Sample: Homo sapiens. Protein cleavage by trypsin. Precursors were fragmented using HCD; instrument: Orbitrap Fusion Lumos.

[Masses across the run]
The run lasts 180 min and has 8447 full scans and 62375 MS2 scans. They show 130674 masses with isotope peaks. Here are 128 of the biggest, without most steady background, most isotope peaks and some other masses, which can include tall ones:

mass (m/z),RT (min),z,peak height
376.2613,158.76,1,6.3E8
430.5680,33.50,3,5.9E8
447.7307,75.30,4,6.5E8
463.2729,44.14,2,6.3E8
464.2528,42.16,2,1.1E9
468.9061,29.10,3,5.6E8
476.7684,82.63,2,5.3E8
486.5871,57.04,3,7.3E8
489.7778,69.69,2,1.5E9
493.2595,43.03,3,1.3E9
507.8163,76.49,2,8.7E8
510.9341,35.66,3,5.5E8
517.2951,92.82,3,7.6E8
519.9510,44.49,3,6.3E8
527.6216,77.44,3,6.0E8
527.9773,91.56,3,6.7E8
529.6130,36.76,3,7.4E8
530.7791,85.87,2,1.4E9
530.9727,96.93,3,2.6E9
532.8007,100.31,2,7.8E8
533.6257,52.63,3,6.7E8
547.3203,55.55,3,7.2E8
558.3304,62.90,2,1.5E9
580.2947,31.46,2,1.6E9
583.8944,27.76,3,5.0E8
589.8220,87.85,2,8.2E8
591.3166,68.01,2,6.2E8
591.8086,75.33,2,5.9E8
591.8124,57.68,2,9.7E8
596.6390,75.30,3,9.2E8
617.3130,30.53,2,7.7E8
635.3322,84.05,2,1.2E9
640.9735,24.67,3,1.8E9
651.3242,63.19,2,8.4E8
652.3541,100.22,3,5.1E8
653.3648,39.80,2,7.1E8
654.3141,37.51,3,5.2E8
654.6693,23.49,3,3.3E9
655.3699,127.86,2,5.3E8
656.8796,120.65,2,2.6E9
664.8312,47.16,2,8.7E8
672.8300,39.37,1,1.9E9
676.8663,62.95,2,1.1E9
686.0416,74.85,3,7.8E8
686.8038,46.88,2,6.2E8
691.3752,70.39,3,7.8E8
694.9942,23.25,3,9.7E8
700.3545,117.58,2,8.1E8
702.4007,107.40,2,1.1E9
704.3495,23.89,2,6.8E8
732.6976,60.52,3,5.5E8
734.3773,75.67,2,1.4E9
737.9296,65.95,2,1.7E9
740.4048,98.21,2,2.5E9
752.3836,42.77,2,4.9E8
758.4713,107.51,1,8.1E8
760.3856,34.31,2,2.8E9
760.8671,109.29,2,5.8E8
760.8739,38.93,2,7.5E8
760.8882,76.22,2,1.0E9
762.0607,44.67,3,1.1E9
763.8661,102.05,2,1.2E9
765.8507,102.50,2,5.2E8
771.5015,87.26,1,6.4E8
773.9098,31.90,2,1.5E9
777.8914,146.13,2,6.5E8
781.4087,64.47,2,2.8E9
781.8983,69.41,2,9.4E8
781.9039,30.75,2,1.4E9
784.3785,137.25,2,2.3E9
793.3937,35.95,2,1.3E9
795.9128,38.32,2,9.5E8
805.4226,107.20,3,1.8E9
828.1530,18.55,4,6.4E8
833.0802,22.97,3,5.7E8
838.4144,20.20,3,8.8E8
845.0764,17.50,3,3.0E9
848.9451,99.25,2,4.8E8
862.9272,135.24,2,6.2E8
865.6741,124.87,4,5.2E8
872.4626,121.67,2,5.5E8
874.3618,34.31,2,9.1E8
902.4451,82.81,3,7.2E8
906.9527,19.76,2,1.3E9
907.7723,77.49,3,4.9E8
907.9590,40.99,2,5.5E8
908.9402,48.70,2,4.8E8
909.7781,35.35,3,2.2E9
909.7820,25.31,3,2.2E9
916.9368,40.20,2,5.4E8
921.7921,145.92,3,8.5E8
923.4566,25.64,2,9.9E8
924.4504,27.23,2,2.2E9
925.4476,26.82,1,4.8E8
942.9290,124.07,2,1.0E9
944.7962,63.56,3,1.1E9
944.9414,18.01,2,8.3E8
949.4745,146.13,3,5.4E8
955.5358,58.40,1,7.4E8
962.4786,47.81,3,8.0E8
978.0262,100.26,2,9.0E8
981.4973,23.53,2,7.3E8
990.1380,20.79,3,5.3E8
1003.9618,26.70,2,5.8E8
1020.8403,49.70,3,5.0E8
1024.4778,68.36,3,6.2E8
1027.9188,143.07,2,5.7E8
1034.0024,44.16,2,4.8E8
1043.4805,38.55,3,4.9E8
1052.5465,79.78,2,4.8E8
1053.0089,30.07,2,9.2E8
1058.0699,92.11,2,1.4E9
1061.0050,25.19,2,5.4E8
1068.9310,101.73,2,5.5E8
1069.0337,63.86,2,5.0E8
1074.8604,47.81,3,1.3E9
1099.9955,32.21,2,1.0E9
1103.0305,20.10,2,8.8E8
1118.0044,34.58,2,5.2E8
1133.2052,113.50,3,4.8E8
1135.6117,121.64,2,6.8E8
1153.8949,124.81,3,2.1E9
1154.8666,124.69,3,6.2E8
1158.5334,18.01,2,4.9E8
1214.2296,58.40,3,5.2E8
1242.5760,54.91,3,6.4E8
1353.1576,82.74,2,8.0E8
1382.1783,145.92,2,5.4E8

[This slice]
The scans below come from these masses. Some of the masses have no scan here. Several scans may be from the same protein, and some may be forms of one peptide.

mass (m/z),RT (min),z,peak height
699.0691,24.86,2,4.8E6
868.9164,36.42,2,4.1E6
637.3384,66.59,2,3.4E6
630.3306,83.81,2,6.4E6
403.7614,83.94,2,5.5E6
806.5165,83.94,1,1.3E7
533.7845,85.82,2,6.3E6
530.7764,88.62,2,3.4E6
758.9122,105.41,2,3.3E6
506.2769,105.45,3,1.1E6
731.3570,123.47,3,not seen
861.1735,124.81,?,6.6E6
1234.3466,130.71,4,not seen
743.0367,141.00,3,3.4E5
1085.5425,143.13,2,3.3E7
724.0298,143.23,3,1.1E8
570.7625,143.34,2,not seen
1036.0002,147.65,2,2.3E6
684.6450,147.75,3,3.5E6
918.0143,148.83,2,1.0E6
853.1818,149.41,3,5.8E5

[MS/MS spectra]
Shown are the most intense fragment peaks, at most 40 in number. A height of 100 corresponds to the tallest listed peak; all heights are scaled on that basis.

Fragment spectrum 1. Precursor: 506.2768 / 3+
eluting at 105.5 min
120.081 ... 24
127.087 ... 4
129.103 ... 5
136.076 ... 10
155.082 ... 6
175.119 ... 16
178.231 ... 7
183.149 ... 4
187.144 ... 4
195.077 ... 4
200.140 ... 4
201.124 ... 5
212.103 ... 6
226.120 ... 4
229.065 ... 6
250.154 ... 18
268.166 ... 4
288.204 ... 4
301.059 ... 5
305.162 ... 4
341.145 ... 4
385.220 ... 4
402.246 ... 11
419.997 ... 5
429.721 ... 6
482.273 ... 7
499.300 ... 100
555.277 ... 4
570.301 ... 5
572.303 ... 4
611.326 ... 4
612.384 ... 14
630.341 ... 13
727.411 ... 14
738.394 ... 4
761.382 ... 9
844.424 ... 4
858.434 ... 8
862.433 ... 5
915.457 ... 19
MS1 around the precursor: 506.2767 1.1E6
ID: [+43.0058]-LTAKDFADIPNLR
Estimated confidence: fairly confident
Protein: Mimecan (OGN, P20774)
Assigned peaks:
m/z 175.119: y1
m/z 288.204: y2
m/z 402.246: y3
m/z 499.300: y4
m/z 250.154: y4++
m/z 612.384: y5
m/z 727.411: y6
m/z 630.341: y11++
m/z 572.303: b5
m/z 385.220: y3-NH3
m/z 482.273: y4-NH3
m/z 555.277: b5-NH3
m/z 129.103: a1
m/z 200.140: int. AK
m/z 212.103: int. PN
m/z 120.081: F immonium

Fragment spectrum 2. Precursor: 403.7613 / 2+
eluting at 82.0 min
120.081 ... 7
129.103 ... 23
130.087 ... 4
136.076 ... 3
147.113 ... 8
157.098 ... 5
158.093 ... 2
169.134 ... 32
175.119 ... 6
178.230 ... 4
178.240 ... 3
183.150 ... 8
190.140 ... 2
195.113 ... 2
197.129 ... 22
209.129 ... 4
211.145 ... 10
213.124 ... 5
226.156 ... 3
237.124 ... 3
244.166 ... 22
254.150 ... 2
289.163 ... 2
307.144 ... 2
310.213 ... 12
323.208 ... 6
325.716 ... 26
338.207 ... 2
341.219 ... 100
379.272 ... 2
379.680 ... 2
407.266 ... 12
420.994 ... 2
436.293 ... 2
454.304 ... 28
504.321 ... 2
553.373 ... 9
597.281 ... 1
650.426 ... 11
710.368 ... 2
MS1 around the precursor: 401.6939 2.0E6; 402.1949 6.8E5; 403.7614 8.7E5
ID: [+43.0058]-LPVLPPK
Estimated confidence: fairly confident
Protein: Mimecan (OGN, P20774)
Assigned peaks:
m/z 147.113: y1
m/z 244.166: y2
m/z 341.219: y3
m/z 454.304: y4
m/z 553.373: y5
m/z 650.426: y6
m/z 325.716: y6++
m/z 157.098: b1
m/z 254.150: b2
m/z 130.087: y1-NH3
m/z 323.208: y3-H2O
m/z 436.293: y4-H2O
m/z 129.103: a1
m/z 226.156: a2
m/z 169.134: int. PV-CO
m/z 183.150: int. LP-CO
m/z 195.113: int. PP
m/z 197.129: int. PV
m/z 211.145: int. LP
m/z 310.213: int. PVL
m/z 407.266: int. PVLP
m/z 504.321: int. PVLPP

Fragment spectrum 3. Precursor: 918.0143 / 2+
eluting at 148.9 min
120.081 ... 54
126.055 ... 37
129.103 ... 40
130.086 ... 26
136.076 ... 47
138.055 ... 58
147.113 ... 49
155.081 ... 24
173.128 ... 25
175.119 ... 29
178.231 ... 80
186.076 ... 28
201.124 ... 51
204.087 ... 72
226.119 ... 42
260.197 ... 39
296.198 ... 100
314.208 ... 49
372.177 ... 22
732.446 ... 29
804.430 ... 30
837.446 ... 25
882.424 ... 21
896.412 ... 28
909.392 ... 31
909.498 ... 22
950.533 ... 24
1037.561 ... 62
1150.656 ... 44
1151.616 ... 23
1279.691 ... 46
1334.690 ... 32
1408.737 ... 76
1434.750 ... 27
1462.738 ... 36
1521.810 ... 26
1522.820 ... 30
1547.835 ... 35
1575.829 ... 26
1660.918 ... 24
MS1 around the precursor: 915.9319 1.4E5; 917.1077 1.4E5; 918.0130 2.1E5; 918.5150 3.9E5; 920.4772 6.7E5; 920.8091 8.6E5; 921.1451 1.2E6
ID: LSLLEELSLAENQLLK plus a sodium ion in place of a proton (+21.982 Da), site not determined
Estimated confidence: fairly confident
Protein: Mimecan (OGN, P20774)
Assigned peaks:
m/z 147.113: y1
m/z 260.197: y2
m/z 837.446: y7
m/z 950.533: y8
m/z 1037.561: y9
m/z 1150.656: y10
m/z 1279.691: y11
m/z 1408.737: y12
m/z 1521.810: y13
m/z 201.124: b2
m/z 314.208: b3
m/z 1334.690: b12
m/z 1462.738: b13
m/z 1575.829: b14
m/z 129.103: y1-H2O
m/z 130.086: y1-NH3
m/z 296.198: b3-H2O
m/z 173.128: a2
m/z 1434.750: a13
m/z 1547.835: a14
m/z 909.498: p-NH3++
m/z 372.177: int. LEE
m/z 1522.820: y13 13C

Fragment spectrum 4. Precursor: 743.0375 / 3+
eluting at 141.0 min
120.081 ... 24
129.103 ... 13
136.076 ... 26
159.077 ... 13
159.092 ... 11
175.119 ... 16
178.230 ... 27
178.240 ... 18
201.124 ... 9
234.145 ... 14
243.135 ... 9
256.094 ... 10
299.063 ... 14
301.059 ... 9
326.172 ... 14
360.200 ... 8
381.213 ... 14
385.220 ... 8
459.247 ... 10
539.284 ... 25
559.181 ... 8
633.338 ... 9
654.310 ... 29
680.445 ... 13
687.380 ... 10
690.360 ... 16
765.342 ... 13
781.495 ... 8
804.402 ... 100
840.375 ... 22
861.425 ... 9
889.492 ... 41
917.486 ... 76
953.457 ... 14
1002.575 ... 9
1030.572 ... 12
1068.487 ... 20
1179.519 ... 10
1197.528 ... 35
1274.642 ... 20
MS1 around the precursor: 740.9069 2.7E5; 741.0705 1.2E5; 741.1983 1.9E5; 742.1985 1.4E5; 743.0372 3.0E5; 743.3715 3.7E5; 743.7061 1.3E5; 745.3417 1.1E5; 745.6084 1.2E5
ID: RLDFTGNLIEDIE[+57.0215]DGTFSK
Estimated confidence: leaning
Protein: Mimecan (OGN, P20774), if the peptide is right
Assigned peaks:
m/z 234.145: y2
m/z 381.213: y3
m/z 539.284: y5
m/z 654.310: y6
m/z 840.375: y7
m/z 953.457: y8
m/z 1068.487: y9
m/z 1197.528: y10
m/z 385.220: b3
m/z 633.338: b5
m/z 690.360: b6
m/z 804.402: b7
m/z 917.486: b8
m/z 459.247: b8++
m/z 1030.572: b9
m/z 1274.642: b11
m/z 129.103: y1-H2O
m/z 1179.519: y10-H2O
m/z 889.492: a8
m/z 1002.575: a9
m/z 159.077: int. TG
m/z 243.135: int. IE
m/z 120.081: F immonium

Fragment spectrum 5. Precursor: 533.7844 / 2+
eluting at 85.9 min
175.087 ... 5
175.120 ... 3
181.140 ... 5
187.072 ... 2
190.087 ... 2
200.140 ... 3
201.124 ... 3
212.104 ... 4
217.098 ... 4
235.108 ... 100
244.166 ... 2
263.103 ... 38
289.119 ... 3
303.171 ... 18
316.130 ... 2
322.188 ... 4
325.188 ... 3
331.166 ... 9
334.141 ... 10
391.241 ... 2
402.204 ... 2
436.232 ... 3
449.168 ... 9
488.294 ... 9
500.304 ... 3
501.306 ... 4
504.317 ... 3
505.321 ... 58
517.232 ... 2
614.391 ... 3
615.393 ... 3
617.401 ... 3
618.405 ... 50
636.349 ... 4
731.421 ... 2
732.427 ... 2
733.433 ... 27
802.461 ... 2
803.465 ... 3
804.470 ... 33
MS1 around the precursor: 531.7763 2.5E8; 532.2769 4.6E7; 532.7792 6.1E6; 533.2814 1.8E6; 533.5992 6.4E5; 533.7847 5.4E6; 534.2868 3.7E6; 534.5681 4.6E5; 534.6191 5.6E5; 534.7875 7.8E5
ID: DFADIPNLR[+6.0201]
Estimated confidence: confident
Protein: Mimecan (OGN, P20774)
Assigned peaks:
m/z 181.140: y1
m/z 505.321: y4
m/z 618.405: y5
m/z 733.433: y6
m/z 804.470: y7
m/z 263.103: b2
m/z 334.141: b3
m/z 449.168: b4
m/z 391.241: y3-NH3
m/z 488.294: y4-NH3
m/z 316.130: b3-H2O
m/z 235.108: a2
m/z 187.072: int. AD
m/z 212.104: int. PN
m/z 325.188: int. IPN

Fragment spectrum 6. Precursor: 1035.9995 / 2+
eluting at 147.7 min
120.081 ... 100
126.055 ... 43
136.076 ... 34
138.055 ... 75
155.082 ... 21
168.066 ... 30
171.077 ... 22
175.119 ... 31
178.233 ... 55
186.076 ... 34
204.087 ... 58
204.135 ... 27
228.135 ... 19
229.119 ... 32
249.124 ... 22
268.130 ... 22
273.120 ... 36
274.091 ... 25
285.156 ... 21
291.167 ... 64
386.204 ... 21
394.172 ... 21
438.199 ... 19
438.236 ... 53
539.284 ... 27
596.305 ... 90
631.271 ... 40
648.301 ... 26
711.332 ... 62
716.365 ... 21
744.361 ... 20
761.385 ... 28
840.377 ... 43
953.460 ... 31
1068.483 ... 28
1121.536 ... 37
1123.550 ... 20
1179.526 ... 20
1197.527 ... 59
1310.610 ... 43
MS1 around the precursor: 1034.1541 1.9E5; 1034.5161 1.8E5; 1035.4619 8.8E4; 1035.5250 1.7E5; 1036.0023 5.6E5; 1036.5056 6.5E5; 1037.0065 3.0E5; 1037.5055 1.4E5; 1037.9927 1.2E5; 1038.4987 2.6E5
ID: unknown

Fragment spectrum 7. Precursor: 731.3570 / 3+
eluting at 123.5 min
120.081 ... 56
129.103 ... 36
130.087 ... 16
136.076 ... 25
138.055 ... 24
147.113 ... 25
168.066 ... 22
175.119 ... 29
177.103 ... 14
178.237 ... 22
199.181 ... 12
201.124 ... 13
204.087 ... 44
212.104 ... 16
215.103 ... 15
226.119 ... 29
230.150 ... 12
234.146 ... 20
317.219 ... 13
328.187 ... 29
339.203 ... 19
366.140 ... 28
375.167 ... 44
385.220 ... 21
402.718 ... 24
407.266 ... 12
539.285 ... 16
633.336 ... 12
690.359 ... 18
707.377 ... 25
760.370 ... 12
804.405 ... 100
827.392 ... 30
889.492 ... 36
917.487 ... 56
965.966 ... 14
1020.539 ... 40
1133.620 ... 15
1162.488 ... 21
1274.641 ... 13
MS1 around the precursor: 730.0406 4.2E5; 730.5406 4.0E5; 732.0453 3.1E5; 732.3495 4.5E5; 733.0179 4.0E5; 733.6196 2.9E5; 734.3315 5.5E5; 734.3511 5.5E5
ID: RLDFTGNLIEDIEDGTFSK, carrying a sodium ion in place of a proton (+21.982 Da) at an undetermined site
Estimated confidence: fairly confident
Protein: Mimecan (OGN, P20774)
Assigned peaks:
m/z 147.113: y1
m/z 234.146: y2
m/z 539.285: y5
m/z 1162.488: y10
m/z 385.220: b3
m/z 633.336: b5
m/z 690.359: b6
m/z 804.405: b7
m/z 917.487: b8
m/z 1274.641: b11
m/z 827.392: b14++
m/z 129.103: y1-H2O
m/z 130.087: y1-NH3
m/z 889.492: a8
m/z 120.081: F immonium

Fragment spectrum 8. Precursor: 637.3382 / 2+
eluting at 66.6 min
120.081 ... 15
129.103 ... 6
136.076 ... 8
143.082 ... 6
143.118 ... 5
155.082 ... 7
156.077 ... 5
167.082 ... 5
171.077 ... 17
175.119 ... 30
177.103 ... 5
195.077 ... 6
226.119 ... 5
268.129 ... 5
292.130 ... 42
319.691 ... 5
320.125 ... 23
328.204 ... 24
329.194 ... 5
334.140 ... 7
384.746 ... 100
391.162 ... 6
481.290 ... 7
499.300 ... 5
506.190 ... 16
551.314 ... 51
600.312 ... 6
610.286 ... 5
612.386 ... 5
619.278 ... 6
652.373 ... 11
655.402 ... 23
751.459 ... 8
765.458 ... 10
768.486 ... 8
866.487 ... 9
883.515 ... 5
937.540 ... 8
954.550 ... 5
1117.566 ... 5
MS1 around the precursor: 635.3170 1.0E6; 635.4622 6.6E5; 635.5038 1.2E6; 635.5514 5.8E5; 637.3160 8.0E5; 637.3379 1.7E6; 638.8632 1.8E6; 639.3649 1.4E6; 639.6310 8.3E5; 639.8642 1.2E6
ID: [+57.0215]-DFADIPNLRR
Estimated confidence: leaning
Lower-ranked matches: D[+57.0215]FADIPNLRR (doubtful)
Protein: Mimecan (OGN, P20774)
Assigned peaks for the leading candidate:
m/z 175.119: y1
m/z 655.402: y5
m/z 328.204: y5++
m/z 768.486: y6
m/z 384.746: y6++
m/z 883.515: y7
m/z 954.550: y8
m/z 551.314: y9++
m/z 320.125: b2
m/z 391.162: b3
m/z 506.190: b4
m/z 619.278: b5
m/z 319.691: y5-NH3++
m/z 751.459: y6-NH3
m/z 866.487: y7-NH3
m/z 292.130: a2
m/z 334.140: int. FAD
m/z 481.290: int. PNLR
m/z 120.081: F immonium

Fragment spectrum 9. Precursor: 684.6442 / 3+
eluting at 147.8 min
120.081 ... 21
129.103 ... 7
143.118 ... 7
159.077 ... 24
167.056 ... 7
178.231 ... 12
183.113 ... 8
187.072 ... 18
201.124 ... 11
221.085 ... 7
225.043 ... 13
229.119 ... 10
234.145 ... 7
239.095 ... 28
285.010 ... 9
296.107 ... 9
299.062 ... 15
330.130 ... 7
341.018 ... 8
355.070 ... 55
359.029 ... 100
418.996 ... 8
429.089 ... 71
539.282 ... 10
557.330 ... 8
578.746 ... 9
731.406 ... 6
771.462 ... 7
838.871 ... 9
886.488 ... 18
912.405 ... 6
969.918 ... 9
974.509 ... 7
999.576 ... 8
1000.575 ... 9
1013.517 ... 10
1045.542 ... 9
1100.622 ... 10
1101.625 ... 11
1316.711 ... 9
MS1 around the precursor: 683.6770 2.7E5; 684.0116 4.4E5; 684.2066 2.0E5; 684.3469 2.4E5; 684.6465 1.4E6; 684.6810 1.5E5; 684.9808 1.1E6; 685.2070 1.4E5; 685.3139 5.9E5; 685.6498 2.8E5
ID: LDFTGNLIEDIEDGTFSK, carrying a calcium ion in place of two protons (+37.947 Da) at an undetermined site
Estimated confidence: tentative
Protein: Mimecan (OGN, P20774), if the peptide is right
Assigned peaks:
m/z 234.145: y2
m/z 539.282: y5
m/z 838.871: y15++
m/z 912.405: y16++
m/z 969.918: y17++
m/z 229.119: b2
m/z 129.103: y1-H2O
m/z 201.124: a2
m/z 120.081: F immonium

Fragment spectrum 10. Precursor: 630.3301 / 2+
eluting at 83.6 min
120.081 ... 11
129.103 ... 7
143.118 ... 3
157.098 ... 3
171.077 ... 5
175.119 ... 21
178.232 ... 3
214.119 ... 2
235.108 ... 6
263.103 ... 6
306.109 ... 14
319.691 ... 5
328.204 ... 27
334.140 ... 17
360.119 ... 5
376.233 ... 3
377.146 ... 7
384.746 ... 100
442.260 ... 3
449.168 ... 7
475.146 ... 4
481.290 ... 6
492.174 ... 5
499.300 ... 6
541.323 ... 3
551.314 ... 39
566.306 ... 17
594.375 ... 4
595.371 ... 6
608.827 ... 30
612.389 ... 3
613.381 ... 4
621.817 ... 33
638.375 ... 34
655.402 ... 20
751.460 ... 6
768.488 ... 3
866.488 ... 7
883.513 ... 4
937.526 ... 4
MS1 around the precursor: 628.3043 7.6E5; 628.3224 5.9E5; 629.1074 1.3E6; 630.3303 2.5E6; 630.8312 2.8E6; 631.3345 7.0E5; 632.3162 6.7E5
ID: [+43.0058]-DFADIPNLRR
Estimated confidence: leaning
Protein: Mimecan (OGN, P20774), if the peptide is right
Assigned peaks:
m/z 175.119: y1
m/z 655.402: y5
m/z 328.204: y5++
m/z 768.488: y6
m/z 384.746: y6++
m/z 883.513: y7
m/z 442.260: y7++
m/z 551.314: y9++
m/z 306.109: b2
m/z 377.146: b3
m/z 492.174: b4
m/z 541.323: y4-NH3
m/z 638.375: y5-NH3
m/z 319.691: y5-NH3++
m/z 751.460: y6-NH3
m/z 376.233: y6-NH3++
m/z 866.488: y7-NH3
m/z 937.526: y8-NH3
m/z 621.817: p-NH3++
m/z 334.140: int. FAD
m/z 481.290: int. PNLR
m/z 120.081: F immonium

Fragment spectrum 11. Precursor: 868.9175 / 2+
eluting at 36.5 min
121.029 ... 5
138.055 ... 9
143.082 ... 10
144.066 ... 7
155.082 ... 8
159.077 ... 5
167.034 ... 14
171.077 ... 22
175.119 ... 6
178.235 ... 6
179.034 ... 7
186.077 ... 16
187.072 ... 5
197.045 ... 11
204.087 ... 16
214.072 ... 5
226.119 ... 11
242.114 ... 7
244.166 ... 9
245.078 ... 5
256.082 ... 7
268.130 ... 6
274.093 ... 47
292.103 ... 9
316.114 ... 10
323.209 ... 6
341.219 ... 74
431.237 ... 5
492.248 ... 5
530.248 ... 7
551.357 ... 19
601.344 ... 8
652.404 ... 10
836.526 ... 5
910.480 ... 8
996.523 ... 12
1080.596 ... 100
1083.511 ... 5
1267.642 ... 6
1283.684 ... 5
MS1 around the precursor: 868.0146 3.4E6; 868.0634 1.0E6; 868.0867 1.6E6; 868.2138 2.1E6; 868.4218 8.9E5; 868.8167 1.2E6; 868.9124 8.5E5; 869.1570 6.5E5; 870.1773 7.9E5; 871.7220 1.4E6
ID: DEAIT[+656.2276]PLPPK
Estimated confidence: fairly confident
Protein: Mimecan (OGN, P20774)
Assigned peaks:
m/z 244.166: y2
m/z 341.219: y3
m/z 551.357: y5
m/z 652.404: y6
m/z 836.526: y8
m/z 245.078: b2
m/z 316.114: b3
m/z 530.248: b5
m/z 323.209: y3-H2O
m/z 138.055: HexNAc fragment
m/z 144.066: HexNAc fragment
m/z 186.077: HexNAc-H2O
m/z 204.087: HexNAc
m/z 274.093: NeuAc-H2O
m/z 292.103: NeuAc
m/z 1080.596: Y0
m/z 1283.684: Y1

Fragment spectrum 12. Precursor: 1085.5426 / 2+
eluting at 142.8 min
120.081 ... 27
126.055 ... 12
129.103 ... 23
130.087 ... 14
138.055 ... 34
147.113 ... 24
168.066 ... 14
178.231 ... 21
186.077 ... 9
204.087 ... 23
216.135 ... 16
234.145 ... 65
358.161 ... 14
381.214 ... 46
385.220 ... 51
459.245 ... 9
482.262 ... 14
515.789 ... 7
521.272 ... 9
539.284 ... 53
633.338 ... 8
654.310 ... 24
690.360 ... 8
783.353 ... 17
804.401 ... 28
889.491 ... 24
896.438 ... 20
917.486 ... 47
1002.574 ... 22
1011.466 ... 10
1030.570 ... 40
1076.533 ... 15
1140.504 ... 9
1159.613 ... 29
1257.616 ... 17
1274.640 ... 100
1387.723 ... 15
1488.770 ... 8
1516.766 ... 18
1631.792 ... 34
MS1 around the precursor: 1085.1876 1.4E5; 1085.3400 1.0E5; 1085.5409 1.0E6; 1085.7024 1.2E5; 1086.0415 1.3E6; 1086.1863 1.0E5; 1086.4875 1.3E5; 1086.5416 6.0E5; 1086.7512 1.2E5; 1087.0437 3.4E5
Compared with scan 7, this peptide measures about 21.98 Da lighter. Recurring here: scan 7's b5, b6, b7, b8, b11, y1, y2 and y5. Shifted by that mass: scan 7's y10 to 1140.504.
ID: RLDFTGNLIEDIEDGTFSK
Estimated confidence: confident
Protein: Mimecan (OGN, P20774)
Assigned peaks:
m/z 147.113: y1
m/z 234.145: y2
m/z 381.214: y3
m/z 482.262: y4
m/z 539.284: y5
m/z 654.310: y6
m/z 783.353: y7
m/z 896.438: y8
m/z 1011.466: y9
m/z 1140.504: y10
m/z 385.220: b3
m/z 633.338: b5
m/z 690.360: b6
m/z 804.401: b7
m/z 917.486: b8
m/z 1030.570: b9
m/z 515.789: b9++
m/z 1159.613: b10
m/z 1274.640: b11
m/z 1387.723: b12
m/z 1516.766: b13
m/z 1631.792: b14
m/z 129.103: y1-H2O
m/z 130.087: y1-NH3
m/z 216.135: y2-H2O
m/z 521.272: y5-H2O
m/z 1257.616: b11-NH3
m/z 889.491: a8
m/z 1002.574: a9
m/z 1488.770: a13
m/z 1076.533: p-H2O++
m/z 358.161: int. IED
m/z 120.081: F immonium

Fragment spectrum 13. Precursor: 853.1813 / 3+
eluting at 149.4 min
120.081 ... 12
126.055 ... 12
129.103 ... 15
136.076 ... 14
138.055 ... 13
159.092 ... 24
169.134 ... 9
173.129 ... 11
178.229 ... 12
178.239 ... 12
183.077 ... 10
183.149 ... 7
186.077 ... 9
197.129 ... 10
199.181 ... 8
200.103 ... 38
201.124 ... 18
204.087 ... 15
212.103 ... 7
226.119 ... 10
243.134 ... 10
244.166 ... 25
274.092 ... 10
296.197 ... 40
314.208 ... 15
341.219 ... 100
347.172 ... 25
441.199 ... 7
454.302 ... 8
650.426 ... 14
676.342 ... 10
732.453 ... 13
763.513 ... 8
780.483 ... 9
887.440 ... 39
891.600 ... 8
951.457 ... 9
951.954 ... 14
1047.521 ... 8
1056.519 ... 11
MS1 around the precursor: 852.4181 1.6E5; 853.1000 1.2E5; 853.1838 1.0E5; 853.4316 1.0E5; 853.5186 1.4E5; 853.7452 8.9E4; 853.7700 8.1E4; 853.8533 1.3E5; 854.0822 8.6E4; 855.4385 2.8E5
Relative to scan 2, this peptide measures about 1751.01 Da heavier. Recurring here: that scan's y2, y3, y4 and y6.
ID: LSLLEELSLAENQLLKLPVLPPK
Estimated confidence: fairly confident
Protein: Mimecan (OGN, P20774)
Assigned peaks:
m/z 244.166: y2
m/z 341.219: y3
m/z 454.302: y4
m/z 650.426: y6
m/z 763.513: y7
m/z 891.600: y8
m/z 780.483: y14++
m/z 201.124: b2
m/z 314.208: b3
m/z 129.103: y1-H2O
m/z 296.197: b3-H2O
m/z 173.129: a2

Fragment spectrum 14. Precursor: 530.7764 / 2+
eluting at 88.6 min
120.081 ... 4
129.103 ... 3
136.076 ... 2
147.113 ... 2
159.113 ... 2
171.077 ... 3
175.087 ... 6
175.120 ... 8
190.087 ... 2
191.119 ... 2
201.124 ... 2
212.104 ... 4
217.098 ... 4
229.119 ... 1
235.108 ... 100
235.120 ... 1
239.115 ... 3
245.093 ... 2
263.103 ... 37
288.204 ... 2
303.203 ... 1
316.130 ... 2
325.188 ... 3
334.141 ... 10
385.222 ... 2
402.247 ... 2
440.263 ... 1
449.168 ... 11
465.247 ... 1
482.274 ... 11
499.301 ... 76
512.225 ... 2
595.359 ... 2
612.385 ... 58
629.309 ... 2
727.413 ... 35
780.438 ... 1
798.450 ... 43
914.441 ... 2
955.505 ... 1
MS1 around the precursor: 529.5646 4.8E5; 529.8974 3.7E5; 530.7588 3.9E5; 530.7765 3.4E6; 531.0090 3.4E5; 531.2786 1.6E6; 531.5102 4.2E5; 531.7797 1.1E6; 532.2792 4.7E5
Against scan 5, this peptide measures about 6.02 Da lighter. The peaks in common include scan 5's b2, b3 and b4. Shifted by that mass: scan 5's y1 to 175.120, y4 to 499.301, y5 to 612.385, y6 to 727.413, y7 to 798.450.
ID: DFADIPNLR
Estimated confidence: confident
Protein: Mimecan (OGN, P20774)
Assigned peaks:
m/z 175.120: y1
m/z 288.204: y2
m/z 402.247: y3
m/z 499.301: y4
m/z 612.385: y5
m/z 727.413: y6
m/z 798.450: y7
m/z 263.103: b2
m/z 334.141: b3
m/z 449.168: b4
m/z 385.222: y3-NH3
m/z 482.274: y4-NH3
m/z 595.359: y5-NH3
m/z 780.438: y7-H2O
m/z 245.093: b2-H2O
m/z 316.130: b3-H2O
m/z 235.108: a2
m/z 201.124: int. DI-CO
m/z 212.104: int. PN
m/z 229.119: int. DI
m/z 325.188: int. IPN
m/z 120.081: F immonium

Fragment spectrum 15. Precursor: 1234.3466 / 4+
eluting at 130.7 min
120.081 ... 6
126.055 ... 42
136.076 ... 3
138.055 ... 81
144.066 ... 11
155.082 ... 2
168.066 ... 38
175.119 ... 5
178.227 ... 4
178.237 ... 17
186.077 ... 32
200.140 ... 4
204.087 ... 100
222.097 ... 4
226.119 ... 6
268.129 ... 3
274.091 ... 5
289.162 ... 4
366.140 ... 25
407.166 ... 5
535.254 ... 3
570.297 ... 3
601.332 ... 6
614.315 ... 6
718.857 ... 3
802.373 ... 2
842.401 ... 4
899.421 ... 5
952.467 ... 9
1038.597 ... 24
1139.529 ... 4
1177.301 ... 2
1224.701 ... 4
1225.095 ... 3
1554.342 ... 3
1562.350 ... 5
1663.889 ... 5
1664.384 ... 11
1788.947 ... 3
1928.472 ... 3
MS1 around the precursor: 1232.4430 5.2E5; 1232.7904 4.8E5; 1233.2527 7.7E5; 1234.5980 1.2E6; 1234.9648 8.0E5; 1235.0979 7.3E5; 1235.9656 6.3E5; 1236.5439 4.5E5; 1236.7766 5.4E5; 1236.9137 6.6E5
ID: unassigned

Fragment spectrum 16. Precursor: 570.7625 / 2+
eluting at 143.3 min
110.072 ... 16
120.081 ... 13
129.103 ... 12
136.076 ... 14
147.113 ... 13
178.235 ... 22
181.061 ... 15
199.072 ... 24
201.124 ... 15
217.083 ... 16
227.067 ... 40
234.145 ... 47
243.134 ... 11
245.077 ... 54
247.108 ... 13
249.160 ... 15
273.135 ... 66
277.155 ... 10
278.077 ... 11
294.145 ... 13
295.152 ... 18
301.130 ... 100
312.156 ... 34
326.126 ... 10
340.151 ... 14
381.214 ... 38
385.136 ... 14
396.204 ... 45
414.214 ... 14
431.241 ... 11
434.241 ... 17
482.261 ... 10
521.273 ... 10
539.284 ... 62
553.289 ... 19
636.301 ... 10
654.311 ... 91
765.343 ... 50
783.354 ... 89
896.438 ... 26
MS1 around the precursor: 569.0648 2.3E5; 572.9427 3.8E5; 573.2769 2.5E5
Against scan 12, this peptide measures about 1029.56 Da lighter. Recurring here: that scan's y1, y2, y3, y4, y5, y6, y7 and y8. Shifted by that mass: that scan's b11 to 245.077 (b2 here).
ID: EDIEDGTFSK
Estimated confidence: fairly confident
Protein: Mimecan (OGN, P20774)
Assigned peaks:
m/z 147.113: y1
m/z 234.145: y2
m/z 381.214: y3
m/z 482.261: y4
m/z 539.284: y5
m/z 654.311: y6
m/z 783.354: y7
m/z 896.438: y8
m/z 245.077: b2
m/z 129.103: y1-H2O
m/z 521.273: y5-H2O
m/z 636.301: y6-H2O
m/z 765.343: y7-H2O
m/z 227.067: b2-H2O
m/z 340.151: b3-H2O
m/z 217.083: a2
m/z 243.134: int. IE
m/z 120.081: F immonium

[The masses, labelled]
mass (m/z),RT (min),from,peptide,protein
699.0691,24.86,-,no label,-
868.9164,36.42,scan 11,DEAIT[+656.2276]PLPPK,OGN
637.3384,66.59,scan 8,[+57.0215]-DFADIPNLRR (site uncertain),OGN
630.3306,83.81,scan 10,[+43.0058]-DFADIPNLRR (uncertain),"OGN, if the peptide is right"
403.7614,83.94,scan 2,[+43.0058]-LPVLPPK,OGN
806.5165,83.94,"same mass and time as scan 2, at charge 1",[+43.0058]-LPVLPPK,OGN
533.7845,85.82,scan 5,DFADIPNLR[+6.0201],OGN
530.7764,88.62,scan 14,DFADIPNLR,OGN
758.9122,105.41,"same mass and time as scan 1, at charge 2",[+43.0058]-LTAKDFADIPNLR,OGN
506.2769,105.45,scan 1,[+43.0058]-LTAKDFADIPNLR,OGN
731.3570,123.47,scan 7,"RLDFTGNLIEDIEDGTFSK plus a sodium ion in place of a proton (+21.982 Da), site not determined",OGN
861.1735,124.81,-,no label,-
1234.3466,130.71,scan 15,no label,-
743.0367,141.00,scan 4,RLDFTGNLIEDIE[+57.0215]DGTFSK (uncertain),"OGN, if the peptide is right"
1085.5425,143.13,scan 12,RLDFTGNLIEDIEDGTFSK,OGN
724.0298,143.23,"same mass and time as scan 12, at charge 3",RLDFTGNLIEDIEDGTFSK,OGN
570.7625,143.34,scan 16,EDIEDGTFSK,OGN
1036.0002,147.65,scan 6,no label,-
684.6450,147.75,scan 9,"LDFTGNLIEDIEDGTFSK and a calcium ion in place of two protons (+37.947 Da), position not fixed by the fragments (only a guess)","OGN, if the peptide is right"
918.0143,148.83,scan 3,"LSLLEELSLAENQLLK plus a sodium ion in place of a proton (+21.982 Da), site not determined",OGN
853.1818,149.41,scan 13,LSLLEELSLAENQLLKLPVLPPK,OGN

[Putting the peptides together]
- Scans 1, 2, 3, 5, 7, 8, 11, 12, 13, 14 and 16: 9 peptides of Mimecan (OGN, P20774). These scans cover residues 76-85 and 134-188 of its 298 residues. Scans 4, 9 and 10 may belong here too.